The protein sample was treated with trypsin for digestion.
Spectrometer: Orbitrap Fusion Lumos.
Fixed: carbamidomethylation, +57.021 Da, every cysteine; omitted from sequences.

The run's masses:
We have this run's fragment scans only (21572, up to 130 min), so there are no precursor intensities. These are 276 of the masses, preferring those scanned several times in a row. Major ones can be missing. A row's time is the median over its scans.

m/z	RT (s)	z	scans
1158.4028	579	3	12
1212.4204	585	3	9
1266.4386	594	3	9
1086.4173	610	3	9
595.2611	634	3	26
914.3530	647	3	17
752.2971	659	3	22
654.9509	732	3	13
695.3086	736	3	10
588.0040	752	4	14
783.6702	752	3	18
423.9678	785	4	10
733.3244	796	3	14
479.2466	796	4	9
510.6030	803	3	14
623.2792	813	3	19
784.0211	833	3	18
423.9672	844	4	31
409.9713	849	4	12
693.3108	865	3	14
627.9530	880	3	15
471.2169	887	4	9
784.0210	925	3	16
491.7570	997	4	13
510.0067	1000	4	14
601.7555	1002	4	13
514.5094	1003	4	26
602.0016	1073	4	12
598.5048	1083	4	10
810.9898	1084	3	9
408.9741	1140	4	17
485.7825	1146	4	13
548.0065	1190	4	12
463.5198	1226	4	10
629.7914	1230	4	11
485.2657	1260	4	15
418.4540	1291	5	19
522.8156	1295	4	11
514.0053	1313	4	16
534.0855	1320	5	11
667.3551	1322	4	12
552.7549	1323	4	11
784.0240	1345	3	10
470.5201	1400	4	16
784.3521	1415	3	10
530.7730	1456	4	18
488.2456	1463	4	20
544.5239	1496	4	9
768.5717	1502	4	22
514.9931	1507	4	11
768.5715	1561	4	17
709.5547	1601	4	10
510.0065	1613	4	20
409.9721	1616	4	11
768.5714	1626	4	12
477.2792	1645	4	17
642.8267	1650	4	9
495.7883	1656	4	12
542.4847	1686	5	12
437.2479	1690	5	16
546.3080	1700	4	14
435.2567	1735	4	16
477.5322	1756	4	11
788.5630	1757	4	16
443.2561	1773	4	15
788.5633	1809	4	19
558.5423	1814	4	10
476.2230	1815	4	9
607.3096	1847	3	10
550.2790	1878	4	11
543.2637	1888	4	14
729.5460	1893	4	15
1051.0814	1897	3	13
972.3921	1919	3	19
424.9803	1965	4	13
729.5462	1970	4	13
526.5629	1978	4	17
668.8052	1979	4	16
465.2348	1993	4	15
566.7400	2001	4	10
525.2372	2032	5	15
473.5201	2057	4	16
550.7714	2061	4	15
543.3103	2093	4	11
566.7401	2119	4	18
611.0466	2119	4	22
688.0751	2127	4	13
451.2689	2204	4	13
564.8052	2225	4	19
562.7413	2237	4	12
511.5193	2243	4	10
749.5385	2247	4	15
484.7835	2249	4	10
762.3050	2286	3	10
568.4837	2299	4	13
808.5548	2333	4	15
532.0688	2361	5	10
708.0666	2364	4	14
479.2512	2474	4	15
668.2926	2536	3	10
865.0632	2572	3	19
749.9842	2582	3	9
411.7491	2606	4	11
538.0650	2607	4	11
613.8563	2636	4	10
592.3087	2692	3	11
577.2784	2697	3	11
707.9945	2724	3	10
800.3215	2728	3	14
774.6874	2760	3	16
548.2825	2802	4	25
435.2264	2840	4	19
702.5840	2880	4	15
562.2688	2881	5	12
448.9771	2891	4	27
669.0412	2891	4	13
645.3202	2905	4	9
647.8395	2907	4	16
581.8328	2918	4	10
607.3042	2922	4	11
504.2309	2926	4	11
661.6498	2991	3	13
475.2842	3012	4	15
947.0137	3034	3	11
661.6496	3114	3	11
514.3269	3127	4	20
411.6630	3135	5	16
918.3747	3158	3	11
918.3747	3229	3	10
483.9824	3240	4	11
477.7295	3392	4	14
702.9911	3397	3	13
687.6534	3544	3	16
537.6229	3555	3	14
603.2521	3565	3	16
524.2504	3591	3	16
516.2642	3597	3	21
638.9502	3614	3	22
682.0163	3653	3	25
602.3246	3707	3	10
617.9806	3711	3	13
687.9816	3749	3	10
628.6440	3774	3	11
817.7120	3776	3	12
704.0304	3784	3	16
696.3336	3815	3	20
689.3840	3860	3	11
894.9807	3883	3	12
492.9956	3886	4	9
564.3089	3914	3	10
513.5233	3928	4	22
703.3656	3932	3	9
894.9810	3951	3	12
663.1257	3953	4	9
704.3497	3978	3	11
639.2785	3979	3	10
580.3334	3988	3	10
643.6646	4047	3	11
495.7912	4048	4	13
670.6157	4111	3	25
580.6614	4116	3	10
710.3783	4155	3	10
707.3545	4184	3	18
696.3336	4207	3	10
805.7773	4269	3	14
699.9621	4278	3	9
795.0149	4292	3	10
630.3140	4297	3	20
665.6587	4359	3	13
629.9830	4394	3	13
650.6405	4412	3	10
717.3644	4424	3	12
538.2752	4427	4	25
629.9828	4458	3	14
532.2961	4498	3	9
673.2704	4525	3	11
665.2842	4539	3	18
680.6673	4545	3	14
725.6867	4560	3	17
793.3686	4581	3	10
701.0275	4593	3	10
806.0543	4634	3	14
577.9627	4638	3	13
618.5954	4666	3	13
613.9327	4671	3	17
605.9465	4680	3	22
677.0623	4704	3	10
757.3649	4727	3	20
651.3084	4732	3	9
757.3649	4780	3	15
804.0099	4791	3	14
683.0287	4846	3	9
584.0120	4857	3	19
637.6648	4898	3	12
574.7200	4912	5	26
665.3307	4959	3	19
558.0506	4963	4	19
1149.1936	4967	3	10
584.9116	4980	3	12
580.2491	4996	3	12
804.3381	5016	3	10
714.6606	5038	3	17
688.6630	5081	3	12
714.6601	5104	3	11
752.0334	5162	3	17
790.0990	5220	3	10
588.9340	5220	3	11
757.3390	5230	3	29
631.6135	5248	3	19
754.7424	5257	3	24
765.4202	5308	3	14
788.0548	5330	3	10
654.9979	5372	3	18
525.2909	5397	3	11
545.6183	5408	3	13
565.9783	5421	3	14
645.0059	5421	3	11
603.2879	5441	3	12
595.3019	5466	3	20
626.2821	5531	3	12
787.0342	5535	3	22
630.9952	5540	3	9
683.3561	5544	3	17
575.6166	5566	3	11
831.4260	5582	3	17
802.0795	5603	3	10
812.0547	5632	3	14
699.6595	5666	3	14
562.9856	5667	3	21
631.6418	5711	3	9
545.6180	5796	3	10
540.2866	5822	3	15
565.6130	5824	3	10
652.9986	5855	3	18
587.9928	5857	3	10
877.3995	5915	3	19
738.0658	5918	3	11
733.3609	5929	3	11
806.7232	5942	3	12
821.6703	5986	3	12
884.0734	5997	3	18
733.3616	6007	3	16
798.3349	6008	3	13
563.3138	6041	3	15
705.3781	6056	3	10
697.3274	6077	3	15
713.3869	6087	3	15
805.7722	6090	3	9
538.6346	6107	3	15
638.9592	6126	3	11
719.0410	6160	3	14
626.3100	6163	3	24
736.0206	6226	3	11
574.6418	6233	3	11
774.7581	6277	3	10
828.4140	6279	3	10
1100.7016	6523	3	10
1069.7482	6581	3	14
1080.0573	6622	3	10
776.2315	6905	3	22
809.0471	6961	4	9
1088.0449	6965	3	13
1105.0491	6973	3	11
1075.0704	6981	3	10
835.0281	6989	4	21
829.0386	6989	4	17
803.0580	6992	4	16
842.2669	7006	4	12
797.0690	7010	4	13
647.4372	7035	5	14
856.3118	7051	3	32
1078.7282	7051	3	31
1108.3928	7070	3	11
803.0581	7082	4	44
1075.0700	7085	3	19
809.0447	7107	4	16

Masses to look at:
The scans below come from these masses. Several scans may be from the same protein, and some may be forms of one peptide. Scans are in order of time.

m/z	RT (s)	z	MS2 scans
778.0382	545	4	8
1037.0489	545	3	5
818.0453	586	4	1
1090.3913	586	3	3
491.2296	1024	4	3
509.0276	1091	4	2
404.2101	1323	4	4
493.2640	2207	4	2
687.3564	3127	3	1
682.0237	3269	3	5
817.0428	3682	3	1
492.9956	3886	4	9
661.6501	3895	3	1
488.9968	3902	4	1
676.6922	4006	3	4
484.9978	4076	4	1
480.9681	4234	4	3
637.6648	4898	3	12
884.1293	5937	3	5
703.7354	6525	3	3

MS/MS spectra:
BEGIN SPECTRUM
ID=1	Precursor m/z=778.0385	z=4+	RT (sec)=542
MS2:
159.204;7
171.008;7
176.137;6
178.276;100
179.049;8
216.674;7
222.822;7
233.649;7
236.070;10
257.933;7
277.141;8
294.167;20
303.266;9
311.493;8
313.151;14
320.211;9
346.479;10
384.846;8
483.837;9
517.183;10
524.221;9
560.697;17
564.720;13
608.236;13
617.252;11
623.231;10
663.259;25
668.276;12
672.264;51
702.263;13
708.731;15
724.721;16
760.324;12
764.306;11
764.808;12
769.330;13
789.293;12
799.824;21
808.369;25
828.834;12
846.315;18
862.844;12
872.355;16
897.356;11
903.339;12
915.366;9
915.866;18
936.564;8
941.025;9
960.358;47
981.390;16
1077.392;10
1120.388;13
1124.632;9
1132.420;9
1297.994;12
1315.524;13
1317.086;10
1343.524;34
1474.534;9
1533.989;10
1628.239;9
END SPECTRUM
What it could be:
* HRPQSSDCCSQPSAGSSCCGGGSGQHSGGC [0.99]
Interpreted peaks: 672.264 -> b11++; 960.358 -> y11+; 1343.524 -> b11+; 663.259 -> b11-H2O++; 808.369 -> b7+; 799.824 -> b14++; 294.167 -> b2+; 846.315 -> y9+; 915.866 -> b17++ 13C; 560.697 -> y12++; 313.151 -> internal-PQS; 608.236 -> b10++; 564.720 -> b9++; 702.263 -> y7+; 1120.388 -> y12+; 1315.524 -> a11+; 903.339 -> y10+; 764.808 -> b13++ 13C; 789.293 -> y8+; 862.844 -> b16-H2O++; 764.306 -> b13++; 517.183 -> y5+; 236.070 -> y2+; 915.366 -> b17++; 1132.420 -> b21++; 179.049 -> y1+; 277.141 -> b2-NH3+

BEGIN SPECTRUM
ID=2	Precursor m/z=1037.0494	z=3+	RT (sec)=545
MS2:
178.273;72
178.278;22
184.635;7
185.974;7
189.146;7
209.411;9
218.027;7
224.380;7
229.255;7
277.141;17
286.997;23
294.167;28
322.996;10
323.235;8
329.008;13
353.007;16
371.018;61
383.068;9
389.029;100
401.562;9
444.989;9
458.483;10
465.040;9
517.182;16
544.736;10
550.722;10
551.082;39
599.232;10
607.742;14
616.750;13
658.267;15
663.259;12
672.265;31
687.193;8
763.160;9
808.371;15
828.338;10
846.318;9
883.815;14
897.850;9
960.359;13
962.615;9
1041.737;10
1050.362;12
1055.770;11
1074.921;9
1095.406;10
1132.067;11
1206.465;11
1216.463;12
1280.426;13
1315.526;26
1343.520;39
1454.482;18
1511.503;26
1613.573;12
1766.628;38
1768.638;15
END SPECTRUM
The same neutral mass as scan 1, in a different charge state and at about the same time. Recurring here: that scan's b2+, b7+, b11+, b11++, y5+, y9+ and y11+.
What it could be:
* HRPQSSDCCSQPSAGSSCCGGGSGQHSGGC [0.90]
Interpreted peaks: 1343.520 -> b11+; 1766.628 -> y19+; 672.265 -> b11++; 294.167 -> b2+; 1315.526 -> a11+; 1511.503 -> y16+; 1454.482 -> y15+; 277.141 -> b2-NH3+; 517.182 -> y5+; 808.371 -> b7+; 883.815 -> y19++; 1280.426 -> y13+; 960.359 -> y11+; 663.259 -> b11-H2O++; 1095.406 -> b20-NH3++; 828.338 -> b15++; 599.232 -> b10-H2O++; 846.318 -> y9+

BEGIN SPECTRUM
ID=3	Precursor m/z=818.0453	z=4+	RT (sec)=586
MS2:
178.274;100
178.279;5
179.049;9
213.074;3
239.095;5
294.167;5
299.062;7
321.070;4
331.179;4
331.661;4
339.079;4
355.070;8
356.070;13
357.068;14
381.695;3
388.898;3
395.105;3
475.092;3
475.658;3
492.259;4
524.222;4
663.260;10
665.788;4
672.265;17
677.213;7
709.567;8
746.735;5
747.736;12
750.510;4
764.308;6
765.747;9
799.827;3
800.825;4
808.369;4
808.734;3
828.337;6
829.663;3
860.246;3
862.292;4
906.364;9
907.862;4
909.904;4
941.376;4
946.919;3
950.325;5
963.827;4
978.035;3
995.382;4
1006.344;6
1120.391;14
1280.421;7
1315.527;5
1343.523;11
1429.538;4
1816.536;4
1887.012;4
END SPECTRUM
Against scan 2, this peptide measures about 160.03 Da heavier. Shared peaks include scan 2's b2+, b7+, b11+, b11++ and b15++. Shifted by that mass, divided by the ion's charge: that scan's y5+ to 677.213 (y6+ here), y9+ to 1006.344 (y10+ here), y11+ to 1120.391 (y12+ here), y19++ to 963.827 (y20++ here).
What it could be:
* HRPQSSDCCSQPSAGSSCCGGGSGQHSGGCC [0.90]
Interpreted peaks: 672.265 -> b11++; 1120.391 -> y12+; 1343.523 -> b11+; 663.260 -> b11-H2O++; 906.364 -> b17-H2O++; 179.049 -> y1+; 677.213 -> y6+; 1280.421 -> y13+; 828.337 -> b15++; 764.308 -> b13++; 1006.344 -> y10+; 1315.527 -> a11+; 294.167 -> b2+; 862.292 -> y8+; 339.079 -> y2+; 963.827 -> y20++; 321.070 -> y2-H2O+; 995.382 -> b18++; 808.369 -> b7+; 799.827 -> b14++

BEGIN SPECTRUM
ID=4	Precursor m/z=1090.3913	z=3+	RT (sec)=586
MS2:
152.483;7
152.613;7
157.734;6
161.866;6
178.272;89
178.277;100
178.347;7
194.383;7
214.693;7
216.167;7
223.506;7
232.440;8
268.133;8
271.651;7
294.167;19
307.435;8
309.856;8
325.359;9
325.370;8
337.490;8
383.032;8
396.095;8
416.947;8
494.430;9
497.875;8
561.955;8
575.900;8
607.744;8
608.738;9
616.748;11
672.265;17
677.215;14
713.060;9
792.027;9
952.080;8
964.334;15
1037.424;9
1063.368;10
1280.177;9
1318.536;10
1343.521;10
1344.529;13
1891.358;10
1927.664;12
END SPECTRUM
The same neutral mass as scan 3, at another charge and at about the same time. Shared peaks include scan 3's b2+, b11+, b11++ and y6+.
What it could be:
* HRPQSSDCCSQPSAGSSCCGGGSGQHSGGCC [0.60]
Interpreted peaks: 294.167 -> b2+; 672.265 -> b11++; 677.215 -> y6+; 1344.529 -> b11+ 13C; 1343.521 -> b11+; 1063.368 -> y11+

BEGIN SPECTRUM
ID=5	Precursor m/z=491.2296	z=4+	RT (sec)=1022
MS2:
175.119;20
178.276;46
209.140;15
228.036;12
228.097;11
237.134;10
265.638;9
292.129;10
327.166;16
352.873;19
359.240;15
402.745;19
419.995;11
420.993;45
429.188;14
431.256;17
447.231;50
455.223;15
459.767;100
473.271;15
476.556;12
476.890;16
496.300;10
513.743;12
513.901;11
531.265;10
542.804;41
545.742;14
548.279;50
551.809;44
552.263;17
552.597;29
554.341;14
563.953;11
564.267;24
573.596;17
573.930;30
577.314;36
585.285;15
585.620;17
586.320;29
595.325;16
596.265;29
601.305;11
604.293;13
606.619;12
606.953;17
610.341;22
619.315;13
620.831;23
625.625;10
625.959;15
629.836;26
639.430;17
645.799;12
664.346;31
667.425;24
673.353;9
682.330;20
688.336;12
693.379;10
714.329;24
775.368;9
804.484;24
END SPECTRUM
What it could be:
* SGVYQHVTGEM[Oxidation]M[Oxidation]GGHAIR [0.90]
Interpreted peaks: 573.930 -> y15+++ 13C; 596.265 -> y11++; 564.267 -> y11-CH4SO++; 714.329 -> y13++; 610.341 -> y6+; 175.119 -> y1+; 682.330 -> y13-CH4SO++; 606.953 -> y16+++ 13C; 573.596 -> y15+++; 476.890 -> y13+++ 13C; 359.240 -> y3+; 625.959 -> y17+++ 13C; 545.742 -> y10++; 645.799 -> y12++; 513.743 -> y10-CH4SO++; 606.619 -> y16+++; 476.556 -> y13+++; 496.300 -> y4+; 625.625 -> y17+++; 693.379 -> y7-CH4SO+

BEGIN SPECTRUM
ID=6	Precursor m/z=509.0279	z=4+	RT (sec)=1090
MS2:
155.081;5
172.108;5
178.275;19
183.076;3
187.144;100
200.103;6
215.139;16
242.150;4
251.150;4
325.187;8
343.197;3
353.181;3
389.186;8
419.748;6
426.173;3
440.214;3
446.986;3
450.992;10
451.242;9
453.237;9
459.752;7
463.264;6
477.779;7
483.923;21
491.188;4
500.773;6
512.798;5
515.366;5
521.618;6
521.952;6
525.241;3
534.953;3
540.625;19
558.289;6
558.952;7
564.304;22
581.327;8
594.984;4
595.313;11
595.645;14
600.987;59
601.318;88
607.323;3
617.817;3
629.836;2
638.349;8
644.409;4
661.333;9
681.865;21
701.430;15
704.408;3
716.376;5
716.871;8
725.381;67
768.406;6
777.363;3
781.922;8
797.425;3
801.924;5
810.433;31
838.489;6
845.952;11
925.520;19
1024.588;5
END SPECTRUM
What it could be:
* TLQAGLSSNHVSHGEVLRK [0.99]
Interpreted peaks: 187.144 -> a2+; 725.381 -> y13++; 810.433 -> y15++; 564.304 -> y16+++; 681.865 -> y12++; 483.923 -> y13+++; 925.520 -> y8+; 540.625 -> y15+++; 215.139 -> b2+; 701.430 -> y6+; 845.952 -> y16++; 581.327 -> y10++; 781.922 -> y14++; 325.187 -> b3-H2O+; 716.871 -> y13-NH3++; 638.349 -> y11++; 200.103 -> internal-QA; 419.748 -> y7++; 521.952 -> y14+++ 13C; 463.264 -> y8++; 838.489 -> y7+; 521.618 -> y14+++; 1024.588 -> y9+; 801.924 -> y15-NH3++; 515.366 -> y4+; 512.798 -> y9++; 172.108 -> internal-QA-CO; 716.376 -> y13-H2O++; 242.150 -> internal-LQ; 644.409 -> y5+; 343.197 -> b3+; 426.173 -> internal-SSNH; 629.836 -> y11-NH3++

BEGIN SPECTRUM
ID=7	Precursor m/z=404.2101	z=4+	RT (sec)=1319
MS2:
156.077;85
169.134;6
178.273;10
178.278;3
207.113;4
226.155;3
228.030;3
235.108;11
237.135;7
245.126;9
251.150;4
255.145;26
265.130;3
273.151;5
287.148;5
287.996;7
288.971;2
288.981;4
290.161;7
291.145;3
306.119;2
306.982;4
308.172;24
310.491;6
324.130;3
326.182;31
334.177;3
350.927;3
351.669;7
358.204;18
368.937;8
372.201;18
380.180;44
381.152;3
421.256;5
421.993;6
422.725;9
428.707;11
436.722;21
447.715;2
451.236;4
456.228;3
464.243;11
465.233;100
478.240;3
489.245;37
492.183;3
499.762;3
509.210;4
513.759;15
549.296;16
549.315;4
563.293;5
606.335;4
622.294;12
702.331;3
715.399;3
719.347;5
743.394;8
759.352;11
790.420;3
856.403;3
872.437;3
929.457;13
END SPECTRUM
What it could be:
* AVHLQGHEGPVYAVH [0.99]
Interpreted peaks: 465.233 -> b9++; 156.077 -> y1+; 489.245 -> y4+; 326.182 -> y3+; 255.145 -> y2+; 308.172 -> b3+; 436.722 -> b8++; 372.201 -> b7++; 513.759 -> b10++; 929.457 -> b9+; 235.108 -> internal-YA; 245.126 -> y4++; 743.394 -> b7+; 290.161 -> b3-H2O+; 237.135 -> y2-H2O+; 310.491 -> b9+++; 563.293 -> b11++; 421.256 -> b4+; 606.335 -> b6+; 207.113 -> internal-YA-CO; 251.150 -> internal-HL; 549.315 -> b5+; 381.152 -> internal-GHEG; 872.437 -> b8+; 715.399 -> a7+; 456.228 -> b9-H2O++; 324.130 -> internal-GHE; 334.177 -> internal-VYA; 306.119 -> internal-GHE-H2O

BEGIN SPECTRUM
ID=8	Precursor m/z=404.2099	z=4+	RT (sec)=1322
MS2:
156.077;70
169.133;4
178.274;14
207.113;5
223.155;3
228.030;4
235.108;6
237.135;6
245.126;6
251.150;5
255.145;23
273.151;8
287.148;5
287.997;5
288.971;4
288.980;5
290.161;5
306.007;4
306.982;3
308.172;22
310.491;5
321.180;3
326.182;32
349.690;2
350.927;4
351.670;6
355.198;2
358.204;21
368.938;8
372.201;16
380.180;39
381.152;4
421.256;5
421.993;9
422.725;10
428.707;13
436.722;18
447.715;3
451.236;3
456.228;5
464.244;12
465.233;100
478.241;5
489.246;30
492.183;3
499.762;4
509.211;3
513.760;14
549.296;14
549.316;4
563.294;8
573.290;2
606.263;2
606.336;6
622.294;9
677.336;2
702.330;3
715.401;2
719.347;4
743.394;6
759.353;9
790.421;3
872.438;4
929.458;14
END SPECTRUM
Same precursor as scan 7 and at about the same time. Shared peaks include scan 7's b9+++, b10++, b11++, y1+, y2+, y3+, y4+ and y4++.
What it could be:
* AVHLQGHEGPVYAVH [0.99]
Interpreted peaks: 465.233 -> b9++; 156.077 -> y1+; 326.182 -> y3+; 489.246 -> y4+; 255.145 -> y2+; 308.172 -> b3+; 436.722 -> b8++; 372.201 -> b7++; 513.760 -> b10++; 929.458 -> b9+; 563.294 -> b11++; 245.126 -> y4++; 235.108 -> internal-YA; 743.394 -> b7+; 237.135 -> y2-H2O+; 606.336 -> b6+; 251.150 -> internal-HL; 421.256 -> b4+; 310.491 -> b9+++; 207.113 -> internal-YA-CO; 290.161 -> b3-H2O+; 456.228 -> b9-H2O++; 381.152 -> internal-GHEG; 872.438 -> b8+; 549.316 -> b5+; 223.155 -> internal-HL-CO; 715.401 -> a7+

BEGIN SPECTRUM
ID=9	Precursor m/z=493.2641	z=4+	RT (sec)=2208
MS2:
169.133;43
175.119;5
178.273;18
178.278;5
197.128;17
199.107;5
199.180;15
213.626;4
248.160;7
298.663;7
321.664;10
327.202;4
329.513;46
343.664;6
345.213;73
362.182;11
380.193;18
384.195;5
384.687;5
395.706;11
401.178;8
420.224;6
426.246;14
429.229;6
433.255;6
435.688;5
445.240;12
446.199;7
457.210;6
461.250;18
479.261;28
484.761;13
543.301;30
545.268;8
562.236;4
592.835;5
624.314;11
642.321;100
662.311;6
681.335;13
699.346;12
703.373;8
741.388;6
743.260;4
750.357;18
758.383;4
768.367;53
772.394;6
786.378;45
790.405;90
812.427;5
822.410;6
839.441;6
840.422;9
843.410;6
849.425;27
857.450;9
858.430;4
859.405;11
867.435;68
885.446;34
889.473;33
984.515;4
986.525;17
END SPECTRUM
What it could be:
* ELHVYGSVVPVSSRDPTK [0.99]
Interpreted peaks: 642.321 -> b5+; 790.405 -> y7+; 345.213 -> y3+; 867.435 -> b8-H2O+; 768.367 -> b7-H2O+; 329.513 -> y9+++; 786.378 -> b7+; 169.133 -> internal-VP-CO; 885.446 -> b8+; 889.473 -> y8+; 543.301 -> y10++; 479.261 -> b4+; 461.250 -> b4-H2O+; 380.193 -> b3+; 197.128 -> internal-VP; 986.525 -> y9+; 484.761 -> y9-H2O++; 681.335 -> b6-H2O+; 699.346 -> b6+; 445.240 -> y8++; 395.706 -> y7++; 362.182 -> b3-H2O+; 624.314 -> b5-H2O+; 321.664 -> b5++; 857.450 -> a8+; 703.373 -> y6+; 248.160 -> y2+; 446.199 -> internal-SSRD; 772.394 -> y7-H2O+; 199.107 -> internal-PT; 592.835 -> y11++; 384.687 -> b7-H2O++; 327.202 -> y3-H2O+; 758.383 -> a7+; 984.515 -> b9+

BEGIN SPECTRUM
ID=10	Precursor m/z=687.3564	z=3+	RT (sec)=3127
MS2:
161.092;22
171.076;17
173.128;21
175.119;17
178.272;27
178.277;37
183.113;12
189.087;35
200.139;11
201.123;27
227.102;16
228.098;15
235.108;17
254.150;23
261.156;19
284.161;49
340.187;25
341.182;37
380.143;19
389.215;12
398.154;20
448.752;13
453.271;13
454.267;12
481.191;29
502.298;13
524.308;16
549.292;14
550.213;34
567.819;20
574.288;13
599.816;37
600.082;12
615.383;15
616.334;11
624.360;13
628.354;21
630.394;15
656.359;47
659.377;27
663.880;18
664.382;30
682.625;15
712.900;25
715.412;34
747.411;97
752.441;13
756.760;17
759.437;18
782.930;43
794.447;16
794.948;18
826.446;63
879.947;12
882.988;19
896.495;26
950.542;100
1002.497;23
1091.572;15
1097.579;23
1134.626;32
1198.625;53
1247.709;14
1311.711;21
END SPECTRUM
What it could be:
* TSLSACIITM[Dioxidation]PTHLIQNK [0.40]
Interpreted peaks: 950.542 -> y8+; 284.161 -> b3-H2O+; 189.087 -> b2+; 161.092 -> a2+; 261.156 -> y2+; 171.076 -> b2-H2O+; 615.383 -> y5+; 502.298 -> y4+; 752.441 -> y6+; 389.215 -> y3+; 879.947 -> y15++

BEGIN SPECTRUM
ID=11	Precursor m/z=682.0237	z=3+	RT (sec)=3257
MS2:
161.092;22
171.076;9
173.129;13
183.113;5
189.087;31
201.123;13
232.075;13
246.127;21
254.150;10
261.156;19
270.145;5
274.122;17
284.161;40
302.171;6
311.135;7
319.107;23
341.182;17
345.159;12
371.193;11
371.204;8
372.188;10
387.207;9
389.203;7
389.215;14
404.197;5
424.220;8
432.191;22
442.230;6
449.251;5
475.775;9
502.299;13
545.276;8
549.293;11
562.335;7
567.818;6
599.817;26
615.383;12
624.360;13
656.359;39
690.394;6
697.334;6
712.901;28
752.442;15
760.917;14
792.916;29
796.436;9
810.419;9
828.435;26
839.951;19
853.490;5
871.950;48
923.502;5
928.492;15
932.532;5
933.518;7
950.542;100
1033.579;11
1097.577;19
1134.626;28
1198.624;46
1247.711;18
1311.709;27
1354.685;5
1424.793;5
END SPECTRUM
What it could be:
* TSLSACIITM[Oxidation]PTHLIQNK [0.99]
Interpreted peaks: 950.542 -> y8+; 871.950 -> y15++; 1198.624 -> y10+; 284.161 -> b3-H2O+; 656.359 -> y11++; 189.087 -> b2+; 792.916 -> y13++; 712.901 -> y12++; 1134.626 -> y10-CH4SO+; 1311.709 -> y11+; 828.435 -> b15++; 599.817 -> y10++; 319.107 -> internal-SAC; 161.092 -> a2+; 432.191 -> internal-LSAC; 246.127 -> internal-CI-CO; 839.951 -> y15-CH4SO++; 1097.577 -> y9+; 261.156 -> y2+; 1247.711 -> y11-CH4SO+; 274.122 -> internal-CI; 928.492 -> y16++; 752.442 -> y6+; 760.917 -> y13-CH4SO++; 389.215 -> y3+; 232.075 -> internal-AC; 173.129 -> internal-SL-CO; 624.360 -> y11-CH4SO++; 201.123 -> internal-SL; 502.299 -> y4+; 345.159 -> internal-ACI; 615.383 -> y5+; 549.293 -> y9++; 1033.579 -> y9-CH4SO+; 371.193 -> b4-H2O+; 372.188 -> y3-NH3+; 171.076 -> b2-H2O+; 475.775 -> y8++; 387.207 -> internal-CII; 371.204 -> y3-H2O+; 562.335 -> internal-PTHLI; 389.203 -> b4+; 933.518 -> y8-NH3+; 442.230 -> b5-H2O+; 567.818 -> y10-CH4SO++; 302.171 -> b3+; 690.394 -> internal-PTHLIQ; 449.251 -> internal-PTHL; 183.113 -> internal-SL-H2O; 853.490 -> y7+; 1424.793 -> y12+; 932.532 -> y8-H2O+

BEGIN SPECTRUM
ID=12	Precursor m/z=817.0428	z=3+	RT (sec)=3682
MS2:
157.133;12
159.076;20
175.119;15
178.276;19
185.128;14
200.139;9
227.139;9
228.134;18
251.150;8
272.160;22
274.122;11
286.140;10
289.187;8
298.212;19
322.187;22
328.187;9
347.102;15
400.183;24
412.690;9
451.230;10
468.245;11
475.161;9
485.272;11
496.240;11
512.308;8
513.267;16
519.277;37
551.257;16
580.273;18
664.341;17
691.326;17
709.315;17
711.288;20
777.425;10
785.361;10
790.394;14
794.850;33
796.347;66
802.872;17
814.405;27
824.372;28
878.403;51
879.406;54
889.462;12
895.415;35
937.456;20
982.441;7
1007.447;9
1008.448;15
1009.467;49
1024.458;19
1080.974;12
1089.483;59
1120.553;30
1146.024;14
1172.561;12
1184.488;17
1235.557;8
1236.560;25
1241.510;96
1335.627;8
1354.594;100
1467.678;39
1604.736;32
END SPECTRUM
What it could be:
* SALCGEQVHILGCEVSEEEFR [0.99]
Interpreted peaks: 1354.594 -> y11+; 1241.510 -> y10+; 796.347 -> y6+; 1089.483 -> y18++; 1009.467 -> y17++; 1467.678 -> y12+; 895.415 -> y7+; 1604.736 -> y13+; 272.160 -> b3+; 322.187 -> y2+; 159.076 -> b2+; 1024.458 -> y8+; 228.134 -> internal-QV; 580.273 -> y4+; 709.315 -> y5+; 802.872 -> y13++; 1184.488 -> y9+; 347.102 -> internal-CGE; 175.119 -> y1+; 185.128 -> internal-AL; 1146.024 -> y19++; 1080.974 -> y18-NH3++; 157.133 -> internal-AL-CO; 274.122 -> internal-LC; 451.230 -> y3+; 475.161 -> internal-CGEQ; 200.139 -> internal-QV-CO; 251.150 -> internal-HI; 982.441 -> b9+

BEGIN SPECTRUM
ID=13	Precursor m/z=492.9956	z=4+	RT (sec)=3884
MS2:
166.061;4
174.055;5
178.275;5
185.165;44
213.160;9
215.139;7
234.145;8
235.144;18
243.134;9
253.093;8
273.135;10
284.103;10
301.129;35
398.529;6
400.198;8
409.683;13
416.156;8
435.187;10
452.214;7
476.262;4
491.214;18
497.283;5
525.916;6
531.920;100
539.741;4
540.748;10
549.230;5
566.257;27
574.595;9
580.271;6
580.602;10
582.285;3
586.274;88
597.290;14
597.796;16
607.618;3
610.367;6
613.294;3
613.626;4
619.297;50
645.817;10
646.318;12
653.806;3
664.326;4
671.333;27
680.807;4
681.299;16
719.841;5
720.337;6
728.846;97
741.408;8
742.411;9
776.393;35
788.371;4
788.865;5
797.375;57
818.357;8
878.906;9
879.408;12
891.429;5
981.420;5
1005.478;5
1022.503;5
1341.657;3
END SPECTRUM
What it could be:
* LVYHDFFRDPLNW[Dioxidation]SK [0.90]
Interpreted peaks: 531.920 -> y12+++; 728.846 -> y11++; 586.274 -> y13+++; 797.375 -> y12++; 619.297 -> y14+++; 185.165 -> a2+; 776.393 -> y6+; 301.129 -> internal-YH; 566.257 -> y4+; 671.333 -> y10++; 597.796 -> y9++; 597.290 -> b9++; 646.318 -> b10++ 13C; 879.408 -> y13++ 13C; 645.817 -> b10++; 273.135 -> internal-YH-CO; 435.187 -> y3-NH3+; 878.906 -> y13++; 213.160 -> b2+; 253.093 -> internal-HD; 234.145 -> y2+; 400.198 -> internal-VYH; 416.156 -> internal-YHD; 452.214 -> y3+; 720.337 -> y11-NH3++; 398.529 -> b9+++; 719.841 -> y11-H2O++; 549.230 -> y4-NH3+; 788.865 -> y12-NH3++; 891.429 -> y7+; 788.371 -> y12-H2O++; 1341.657 -> y10+

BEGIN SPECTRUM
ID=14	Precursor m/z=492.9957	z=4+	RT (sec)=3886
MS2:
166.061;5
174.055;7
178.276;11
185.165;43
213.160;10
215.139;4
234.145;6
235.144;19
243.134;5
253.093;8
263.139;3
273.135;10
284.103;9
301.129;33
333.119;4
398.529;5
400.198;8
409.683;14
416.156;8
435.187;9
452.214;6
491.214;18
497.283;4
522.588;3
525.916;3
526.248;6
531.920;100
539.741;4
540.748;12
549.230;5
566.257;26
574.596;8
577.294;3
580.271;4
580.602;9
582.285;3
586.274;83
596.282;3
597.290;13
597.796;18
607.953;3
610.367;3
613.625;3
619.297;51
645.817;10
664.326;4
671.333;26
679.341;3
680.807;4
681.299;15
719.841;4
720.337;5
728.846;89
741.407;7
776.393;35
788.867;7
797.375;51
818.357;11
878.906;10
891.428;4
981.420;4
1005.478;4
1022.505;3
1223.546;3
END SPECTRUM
The same precursor as scan 13 and at about the same time. The peaks in common include scan 13's y9++, y10++, y11++, y12++, y12+++, y13++, y13+++ and y14+++.
What it could be:
* LVYHDFFRDPLNW[Dioxidation]SK [0.90]
Interpreted peaks: 531.920 -> y12+++; 728.846 -> y11++; 586.274 -> y13+++; 619.297 -> y14+++; 797.375 -> y12++; 185.165 -> a2+; 776.393 -> y6+; 301.129 -> internal-YH; 671.333 -> y10++; 566.257 -> y4+; 235.144 -> internal-VY-CO; 597.796 -> y9++; 597.290 -> b9++; 878.906 -> y13++; 273.135 -> internal-YH-CO; 645.817 -> b10++; 213.160 -> b2+; 435.187 -> y3-NH3+; 253.093 -> internal-HD; 400.198 -> internal-VYH; 416.156 -> internal-YHD; 788.867 -> y12-NH3++; 452.214 -> y3+; 234.145 -> y2+; 720.337 -> y11-NH3++; 398.529 -> b9+++; 549.230 -> y4-NH3+; 891.428 -> y7+; 719.841 -> y11-H2O++; 333.119 -> internal-NW[Dioxidation]; 263.139 -> internal-VY; 679.341 -> y5+

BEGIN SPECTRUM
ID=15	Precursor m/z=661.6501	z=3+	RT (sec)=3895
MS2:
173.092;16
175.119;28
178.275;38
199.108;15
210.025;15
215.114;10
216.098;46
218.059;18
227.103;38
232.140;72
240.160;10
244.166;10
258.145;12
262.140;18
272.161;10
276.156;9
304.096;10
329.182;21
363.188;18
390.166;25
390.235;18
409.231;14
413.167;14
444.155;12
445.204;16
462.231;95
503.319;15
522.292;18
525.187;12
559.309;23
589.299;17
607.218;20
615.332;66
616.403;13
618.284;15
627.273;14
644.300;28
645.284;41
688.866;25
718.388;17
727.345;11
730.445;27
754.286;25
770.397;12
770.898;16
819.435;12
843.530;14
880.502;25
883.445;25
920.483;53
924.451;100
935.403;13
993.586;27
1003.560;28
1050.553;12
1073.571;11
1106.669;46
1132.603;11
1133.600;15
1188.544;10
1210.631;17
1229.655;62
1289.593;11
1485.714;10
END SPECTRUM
What it could be:
* CGPEYFPECLNLIKDK [0.99]
Interpreted peaks: 615.332 -> y10++; 1229.655 -> y10+; 1003.560 -> y8+; 730.445 -> y6+; 754.286 -> b6+; 390.166 -> internal-PEY; 688.866 -> y11++; 883.445 -> y14++; 607.218 -> b5+; 390.235 -> y3+; 218.059 -> b2+; 262.140 -> y2+; 589.299 -> y14+++; 770.898 -> y12++ 13C; 1133.600 -> y9+ 13C; 503.319 -> y4+; 843.530 -> y7+; 616.403 -> y5+; 444.155 -> b4+; 770.397 -> y12++; 1132.603 -> y9+; 727.345 -> internal-PECLNL

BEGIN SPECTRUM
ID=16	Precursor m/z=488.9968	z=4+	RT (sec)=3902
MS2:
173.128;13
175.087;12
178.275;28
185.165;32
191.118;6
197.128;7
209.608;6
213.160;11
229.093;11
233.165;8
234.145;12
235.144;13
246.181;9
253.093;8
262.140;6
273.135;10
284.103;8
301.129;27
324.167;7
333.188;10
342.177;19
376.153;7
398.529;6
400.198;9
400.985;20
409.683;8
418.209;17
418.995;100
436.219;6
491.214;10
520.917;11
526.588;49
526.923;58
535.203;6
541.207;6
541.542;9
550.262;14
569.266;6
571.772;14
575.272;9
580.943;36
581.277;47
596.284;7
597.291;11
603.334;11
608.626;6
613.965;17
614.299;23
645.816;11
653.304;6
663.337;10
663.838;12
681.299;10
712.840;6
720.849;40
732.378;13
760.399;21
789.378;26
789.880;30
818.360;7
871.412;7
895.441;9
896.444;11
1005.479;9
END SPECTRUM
Against scan 13, the neutral mass is about 16.00 Da lighter. Shared peaks include scan 13's b2+, b9++, b9+++, b10++ and y2+. Shifted by that mass, divided by the ion's charge: scan 13's y3+ to 436.219, y4+ to 550.262, y6+ to 760.399, y11++ to 720.849, y12++ to 789.378.
What it could be:
* LVYHDFFRDPLNW[Oxidation]SK [0.90]
Interpreted peaks: 526.923 -> y12+++ 13C; 526.588 -> y12+++; 581.277 -> y13+++ 13C; 720.849 -> y11++; 580.943 -> y13+++; 185.165 -> a2+; 789.880 -> y12++ 13C; 789.378 -> y12++; 614.299 -> y14+++ 13C; 760.399 -> y6+; 613.965 -> y14+++; 418.209 -> y3-H2O+; 550.262 -> y4+; 234.145 -> y2+; 597.291 -> b9++; 213.160 -> b2+; 645.816 -> b10++; 400.198 -> internal-VYH; 398.529 -> b9+++; 436.219 -> y3+; 209.608 -> y3-H2O++

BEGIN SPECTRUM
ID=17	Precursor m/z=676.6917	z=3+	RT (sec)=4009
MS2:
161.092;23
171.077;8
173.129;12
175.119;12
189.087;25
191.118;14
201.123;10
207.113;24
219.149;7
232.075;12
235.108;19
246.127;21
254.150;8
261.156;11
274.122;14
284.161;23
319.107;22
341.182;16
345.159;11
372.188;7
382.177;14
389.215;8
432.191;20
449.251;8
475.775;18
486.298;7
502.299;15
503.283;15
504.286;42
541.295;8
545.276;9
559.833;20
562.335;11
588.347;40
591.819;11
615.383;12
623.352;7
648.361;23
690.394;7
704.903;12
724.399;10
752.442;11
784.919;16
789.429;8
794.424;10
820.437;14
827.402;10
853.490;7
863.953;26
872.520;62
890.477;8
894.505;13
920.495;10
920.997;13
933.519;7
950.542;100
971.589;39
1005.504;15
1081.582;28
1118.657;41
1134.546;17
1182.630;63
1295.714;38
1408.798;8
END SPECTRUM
Relative to scan 11, this peptide measures about 16.00 Da lighter. Recurring here: scan 11's y2+, y3+, y4+, y5+, y6+, y7+, y8+ and y8++. Moved by the same mass, divided by the ion's charge: that scan's b15++ to 820.437, y9+ to 1081.582, y9++ to 541.295, y10+ to 1182.630, y10++ to 591.819.
What it could be:
* TSLSACIITMPTHLIQNK [0.99]
Interpreted peaks: 950.542 -> y8+; 1182.630 -> y10+; 1295.714 -> y11+; 1081.582 -> y9+; 863.953 -> y15++; 189.087 -> b2+; 284.161 -> b3-H2O+; 161.092 -> a2+; 648.361 -> y11++; 319.107 -> internal-SAC; 246.127 -> internal-CI-CO; 432.191 -> internal-LSAC; 475.775 -> y8++; 784.919 -> y13++; 502.299 -> y4+; 820.437 -> b15++; 274.122 -> internal-CI; 920.997 -> y16++ 13C; 704.903 -> y12++; 232.075 -> internal-AC; 615.383 -> y5+; 173.129 -> internal-SL-CO; 562.335 -> internal-PTHLI; 261.156 -> y2+; 752.442 -> y6+; 591.819 -> y10++; 345.159 -> internal-ACI; 201.123 -> internal-SL; 920.495 -> y16++; 171.077 -> b2-H2O+; 1408.798 -> y12+; 389.215 -> y3+; 541.295 -> y9++; 449.251 -> internal-PTHL; 853.490 -> y7+; 690.394 -> internal-PTHLIQ; 372.188 -> y3-NH3+; 933.519 -> y8-NH3+

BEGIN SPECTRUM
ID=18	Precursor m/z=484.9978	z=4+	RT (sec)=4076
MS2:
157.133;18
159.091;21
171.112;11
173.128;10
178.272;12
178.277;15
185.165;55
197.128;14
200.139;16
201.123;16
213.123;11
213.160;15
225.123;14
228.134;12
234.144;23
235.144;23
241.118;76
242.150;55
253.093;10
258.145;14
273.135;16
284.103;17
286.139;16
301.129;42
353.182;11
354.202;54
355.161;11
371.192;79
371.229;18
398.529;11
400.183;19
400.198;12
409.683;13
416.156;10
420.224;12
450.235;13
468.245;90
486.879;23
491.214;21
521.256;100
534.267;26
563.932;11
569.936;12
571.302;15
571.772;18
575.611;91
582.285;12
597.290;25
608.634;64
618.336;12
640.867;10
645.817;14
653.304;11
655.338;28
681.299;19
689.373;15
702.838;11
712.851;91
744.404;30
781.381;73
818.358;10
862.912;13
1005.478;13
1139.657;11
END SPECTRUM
Against scan 16, the neutral mass is about 16.00 Da lighter. Shared peaks include that scan's b2+, b9++, b9+++, b10++ and y2+. Shifted by that mass, divided by the ion's charge: scan 16's y3+ to 420.224, y4+ to 534.267, y6+ to 744.404, y11++ to 712.851, y12++ to 781.381.
What it could be:
* LVYHDFFRDPLNWSK [0.99]
Interpreted peaks: 521.256 -> y12+++; 712.851 -> y11++; 575.611 -> y13+++; 781.381 -> y12++; 608.634 -> y14+++; 185.165 -> a2+; 301.129 -> internal-YH; 744.404 -> y6+; 655.338 -> y10++; 534.267 -> y4+; 597.290 -> b9++; 234.144 -> y2+; 159.091 -> imm W; 273.135 -> internal-YH-CO; 200.139 -> internal-LN-CO; 213.160 -> b2+; 645.817 -> b10++; 862.912 -> y13++; 228.134 -> internal-LN; 400.198 -> internal-VYH; 420.224 -> y3+; 398.529 -> b9+++; 253.093 -> internal-HD; 416.156 -> internal-YHD

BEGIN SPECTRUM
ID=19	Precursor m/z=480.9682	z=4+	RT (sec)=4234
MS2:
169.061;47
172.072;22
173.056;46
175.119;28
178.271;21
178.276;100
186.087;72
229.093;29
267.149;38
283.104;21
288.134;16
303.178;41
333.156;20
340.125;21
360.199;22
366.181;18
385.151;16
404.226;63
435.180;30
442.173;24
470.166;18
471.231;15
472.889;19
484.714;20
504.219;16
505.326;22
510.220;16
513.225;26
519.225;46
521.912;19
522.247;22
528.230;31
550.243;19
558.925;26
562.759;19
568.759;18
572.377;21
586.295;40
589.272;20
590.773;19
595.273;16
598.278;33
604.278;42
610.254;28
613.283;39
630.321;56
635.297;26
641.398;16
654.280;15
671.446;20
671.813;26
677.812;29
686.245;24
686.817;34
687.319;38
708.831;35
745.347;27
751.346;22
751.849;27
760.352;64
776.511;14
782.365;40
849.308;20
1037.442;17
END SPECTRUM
What it could be:
* GDGQFFAVSVVCPETGAR and an aluminium ion in place of three protons (+23.958 Da), position not fixed by the fragments [0.90]
Interpreted peaks: 404.226 -> y4+; 173.056 -> b2+; 303.178 -> y3+; 782.365 -> y14++; 708.831 -> y13++; 175.119 -> y1+; 635.297 -> y12++; 340.125 -> b4-H2O+; 550.243 -> y10++; 590.773 -> y11-H2O++; 654.280 -> y6+

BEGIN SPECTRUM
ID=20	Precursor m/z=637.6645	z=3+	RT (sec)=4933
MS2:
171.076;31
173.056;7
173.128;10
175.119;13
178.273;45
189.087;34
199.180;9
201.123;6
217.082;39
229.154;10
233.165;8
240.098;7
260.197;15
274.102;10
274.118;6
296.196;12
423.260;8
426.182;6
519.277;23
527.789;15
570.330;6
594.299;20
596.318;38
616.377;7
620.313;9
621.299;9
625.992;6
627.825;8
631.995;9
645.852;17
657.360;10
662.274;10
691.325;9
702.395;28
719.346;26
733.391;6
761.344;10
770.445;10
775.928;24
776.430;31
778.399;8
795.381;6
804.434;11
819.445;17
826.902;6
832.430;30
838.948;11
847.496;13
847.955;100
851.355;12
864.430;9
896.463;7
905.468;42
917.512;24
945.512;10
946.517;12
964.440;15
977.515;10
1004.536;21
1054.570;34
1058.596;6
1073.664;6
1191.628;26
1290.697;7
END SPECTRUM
What it could be:
* TDGSFLVHHFLSFYLK [0.99]
Interpreted peaks: 847.955 -> y14++; 905.468 -> y15++; 217.082 -> b2+; 596.318 -> y9++; 189.087 -> a2+; 1054.570 -> y8+; 776.430 -> y12++ 13C; 702.395 -> y11++; 1191.628 -> y9+; 775.928 -> y12++; 917.512 -> y7+; 519.277 -> y8-NH3++; 645.852 -> y10++; 819.445 -> y13++; 260.197 -> y2+; 527.789 -> y8++; 838.948 -> y14-H2O++; 657.360 -> y5+; 173.128 -> internal-LS-CO; 770.445 -> y6+; 274.102 -> b3+; 631.995 -> precursor-NH3+++; 423.260 -> y3+; 1290.697 -> y10+; 173.056 -> internal-DG; 896.463 -> y15-H2O++; 201.123 -> internal-LS; 570.330 -> y4+

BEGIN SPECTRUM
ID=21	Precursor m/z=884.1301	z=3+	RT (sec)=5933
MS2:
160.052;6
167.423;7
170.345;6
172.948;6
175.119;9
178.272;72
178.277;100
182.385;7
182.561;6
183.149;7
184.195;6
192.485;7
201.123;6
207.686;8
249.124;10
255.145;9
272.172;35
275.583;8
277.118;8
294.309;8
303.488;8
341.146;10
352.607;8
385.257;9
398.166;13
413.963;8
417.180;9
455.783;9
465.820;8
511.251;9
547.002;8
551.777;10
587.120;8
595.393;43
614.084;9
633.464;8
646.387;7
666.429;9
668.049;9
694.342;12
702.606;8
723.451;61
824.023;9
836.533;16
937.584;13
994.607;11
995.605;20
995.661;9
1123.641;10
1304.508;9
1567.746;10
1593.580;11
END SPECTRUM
What it could be:
* ETQGITSSGFASLTFEGTLGAPIIPR [0.90]
Interpreted peaks: 723.451 -> y7+; 595.393 -> y5+; 272.172 -> y2+; 836.533 -> y8+; 398.166 -> b4-H2O+; 937.584 -> y9+; 994.607 -> y10+; 1123.641 -> y11+; 341.146 -> b3-H2O+; 511.251 -> b5-H2O+; 666.429 -> y6+; 385.257 -> y3+; 255.145 -> y2-NH3+; 175.119 -> y1+

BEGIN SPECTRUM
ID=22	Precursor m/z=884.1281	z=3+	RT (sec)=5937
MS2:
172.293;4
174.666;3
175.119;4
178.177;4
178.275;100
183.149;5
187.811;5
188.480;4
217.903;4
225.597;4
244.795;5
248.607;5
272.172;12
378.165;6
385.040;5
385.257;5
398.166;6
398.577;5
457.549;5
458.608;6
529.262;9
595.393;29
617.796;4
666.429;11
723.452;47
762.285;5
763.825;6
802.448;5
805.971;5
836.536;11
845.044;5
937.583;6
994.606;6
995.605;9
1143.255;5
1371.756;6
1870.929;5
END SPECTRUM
Same precursor as scan 21 and at about the same time. Recurring here: scan 21's y2+, y3+, y5+, y6+, y7+, y8+, y9+ and y10+.
What it could be:
* ETQGITSSGFASLTFEGTLGAPIIPR [0.90]
Interpreted peaks: 723.452 -> y7+; 595.393 -> y5+; 272.172 -> y2+; 666.429 -> y6+; 836.536 -> y8+; 529.262 -> b5+; 994.606 -> y10+; 1371.756 -> y13+; 398.166 -> b4-H2O+; 937.583 -> y9+; 378.165 -> internal-TFE; 385.257 -> y3+; 175.119 -> y1+

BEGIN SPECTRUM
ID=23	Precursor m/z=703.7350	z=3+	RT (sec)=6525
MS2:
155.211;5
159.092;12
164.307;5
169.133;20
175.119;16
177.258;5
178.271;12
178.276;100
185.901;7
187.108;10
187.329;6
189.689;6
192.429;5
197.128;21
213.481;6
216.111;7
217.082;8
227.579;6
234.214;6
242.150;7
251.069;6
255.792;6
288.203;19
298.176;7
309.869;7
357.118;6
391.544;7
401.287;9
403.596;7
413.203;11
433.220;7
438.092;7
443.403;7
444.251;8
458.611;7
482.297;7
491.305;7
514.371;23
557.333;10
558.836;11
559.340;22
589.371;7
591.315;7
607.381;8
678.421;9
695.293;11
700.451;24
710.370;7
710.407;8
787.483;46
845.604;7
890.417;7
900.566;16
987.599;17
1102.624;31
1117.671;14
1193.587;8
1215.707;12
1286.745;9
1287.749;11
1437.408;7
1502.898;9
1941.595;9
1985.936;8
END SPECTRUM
What it could be:
* TDPVPVTIALDSLSWLLLR [0.99]
Interpreted peaks: 787.483 -> y6+; 1102.624 -> y9+; 700.451 -> y5+; 514.371 -> y4+; 288.203 -> y2+; 987.599 -> y8+; 900.566 -> y7+; 175.119 -> y1+; 159.092 -> imm W; 1215.707 -> y10+; 413.203 -> b4+; 1287.749 -> y11+ 13C; 401.287 -> y3+; 1286.745 -> y11+; 607.381 -> internal-PVPVTI; 217.082 -> b2+; 710.370 -> b7+; 482.297 -> internal-PVTIA; 298.176 -> internal-PVT; 591.315 -> b6-H2O+

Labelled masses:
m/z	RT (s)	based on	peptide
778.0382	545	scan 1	HRPQSSDCCSQPSAGSSCCGGGSGQHSGGC
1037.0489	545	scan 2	HRPQSSDCCSQPSAGSSCCGGGSGQHSGGC
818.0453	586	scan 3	HRPQSSDCCSQPSAGSSCCGGGSGQHSGGCC
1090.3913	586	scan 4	HRPQSSDCCSQPSAGSSCCGGGSGQHSGGCC (uncertain)
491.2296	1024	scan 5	SGVYQHVTGEM[Oxidation]M[Oxidation]GGHAIR
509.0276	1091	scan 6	TLQAGLSSNHVSHGEVLRK
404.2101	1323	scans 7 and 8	AVHLQGHEGPVYAVH
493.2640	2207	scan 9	ELHVYGSVVPVSSRDPTK
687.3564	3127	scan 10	TSLSACIITM[Dioxidation]PTHLIQNK (only a guess)
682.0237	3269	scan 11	TSLSACIITM[Oxidation]PTHLIQNK
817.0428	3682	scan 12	SALCGEQVHILGCEVSEEEFR
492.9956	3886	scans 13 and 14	LVYHDFFRDPLNW[Dioxidation]SK
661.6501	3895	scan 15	CGPEYFPECLNLIKDK
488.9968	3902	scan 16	LVYHDFFRDPLNW[Oxidation]SK
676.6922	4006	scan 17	TSLSACIITMPTHLIQNK
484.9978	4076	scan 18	LVYHDFFRDPLNWSK
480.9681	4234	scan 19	GDGQFFAVSVVCPETGAR and an aluminium ion in place of three protons (+23.958 Da), position not fixed by the fragments
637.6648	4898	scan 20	TDGSFLVHHFLSFYLK
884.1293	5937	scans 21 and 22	ETQGITSSGFASLTFEGTLGAPIIPR
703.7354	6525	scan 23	TDPVPVTIALDSLSWLLLR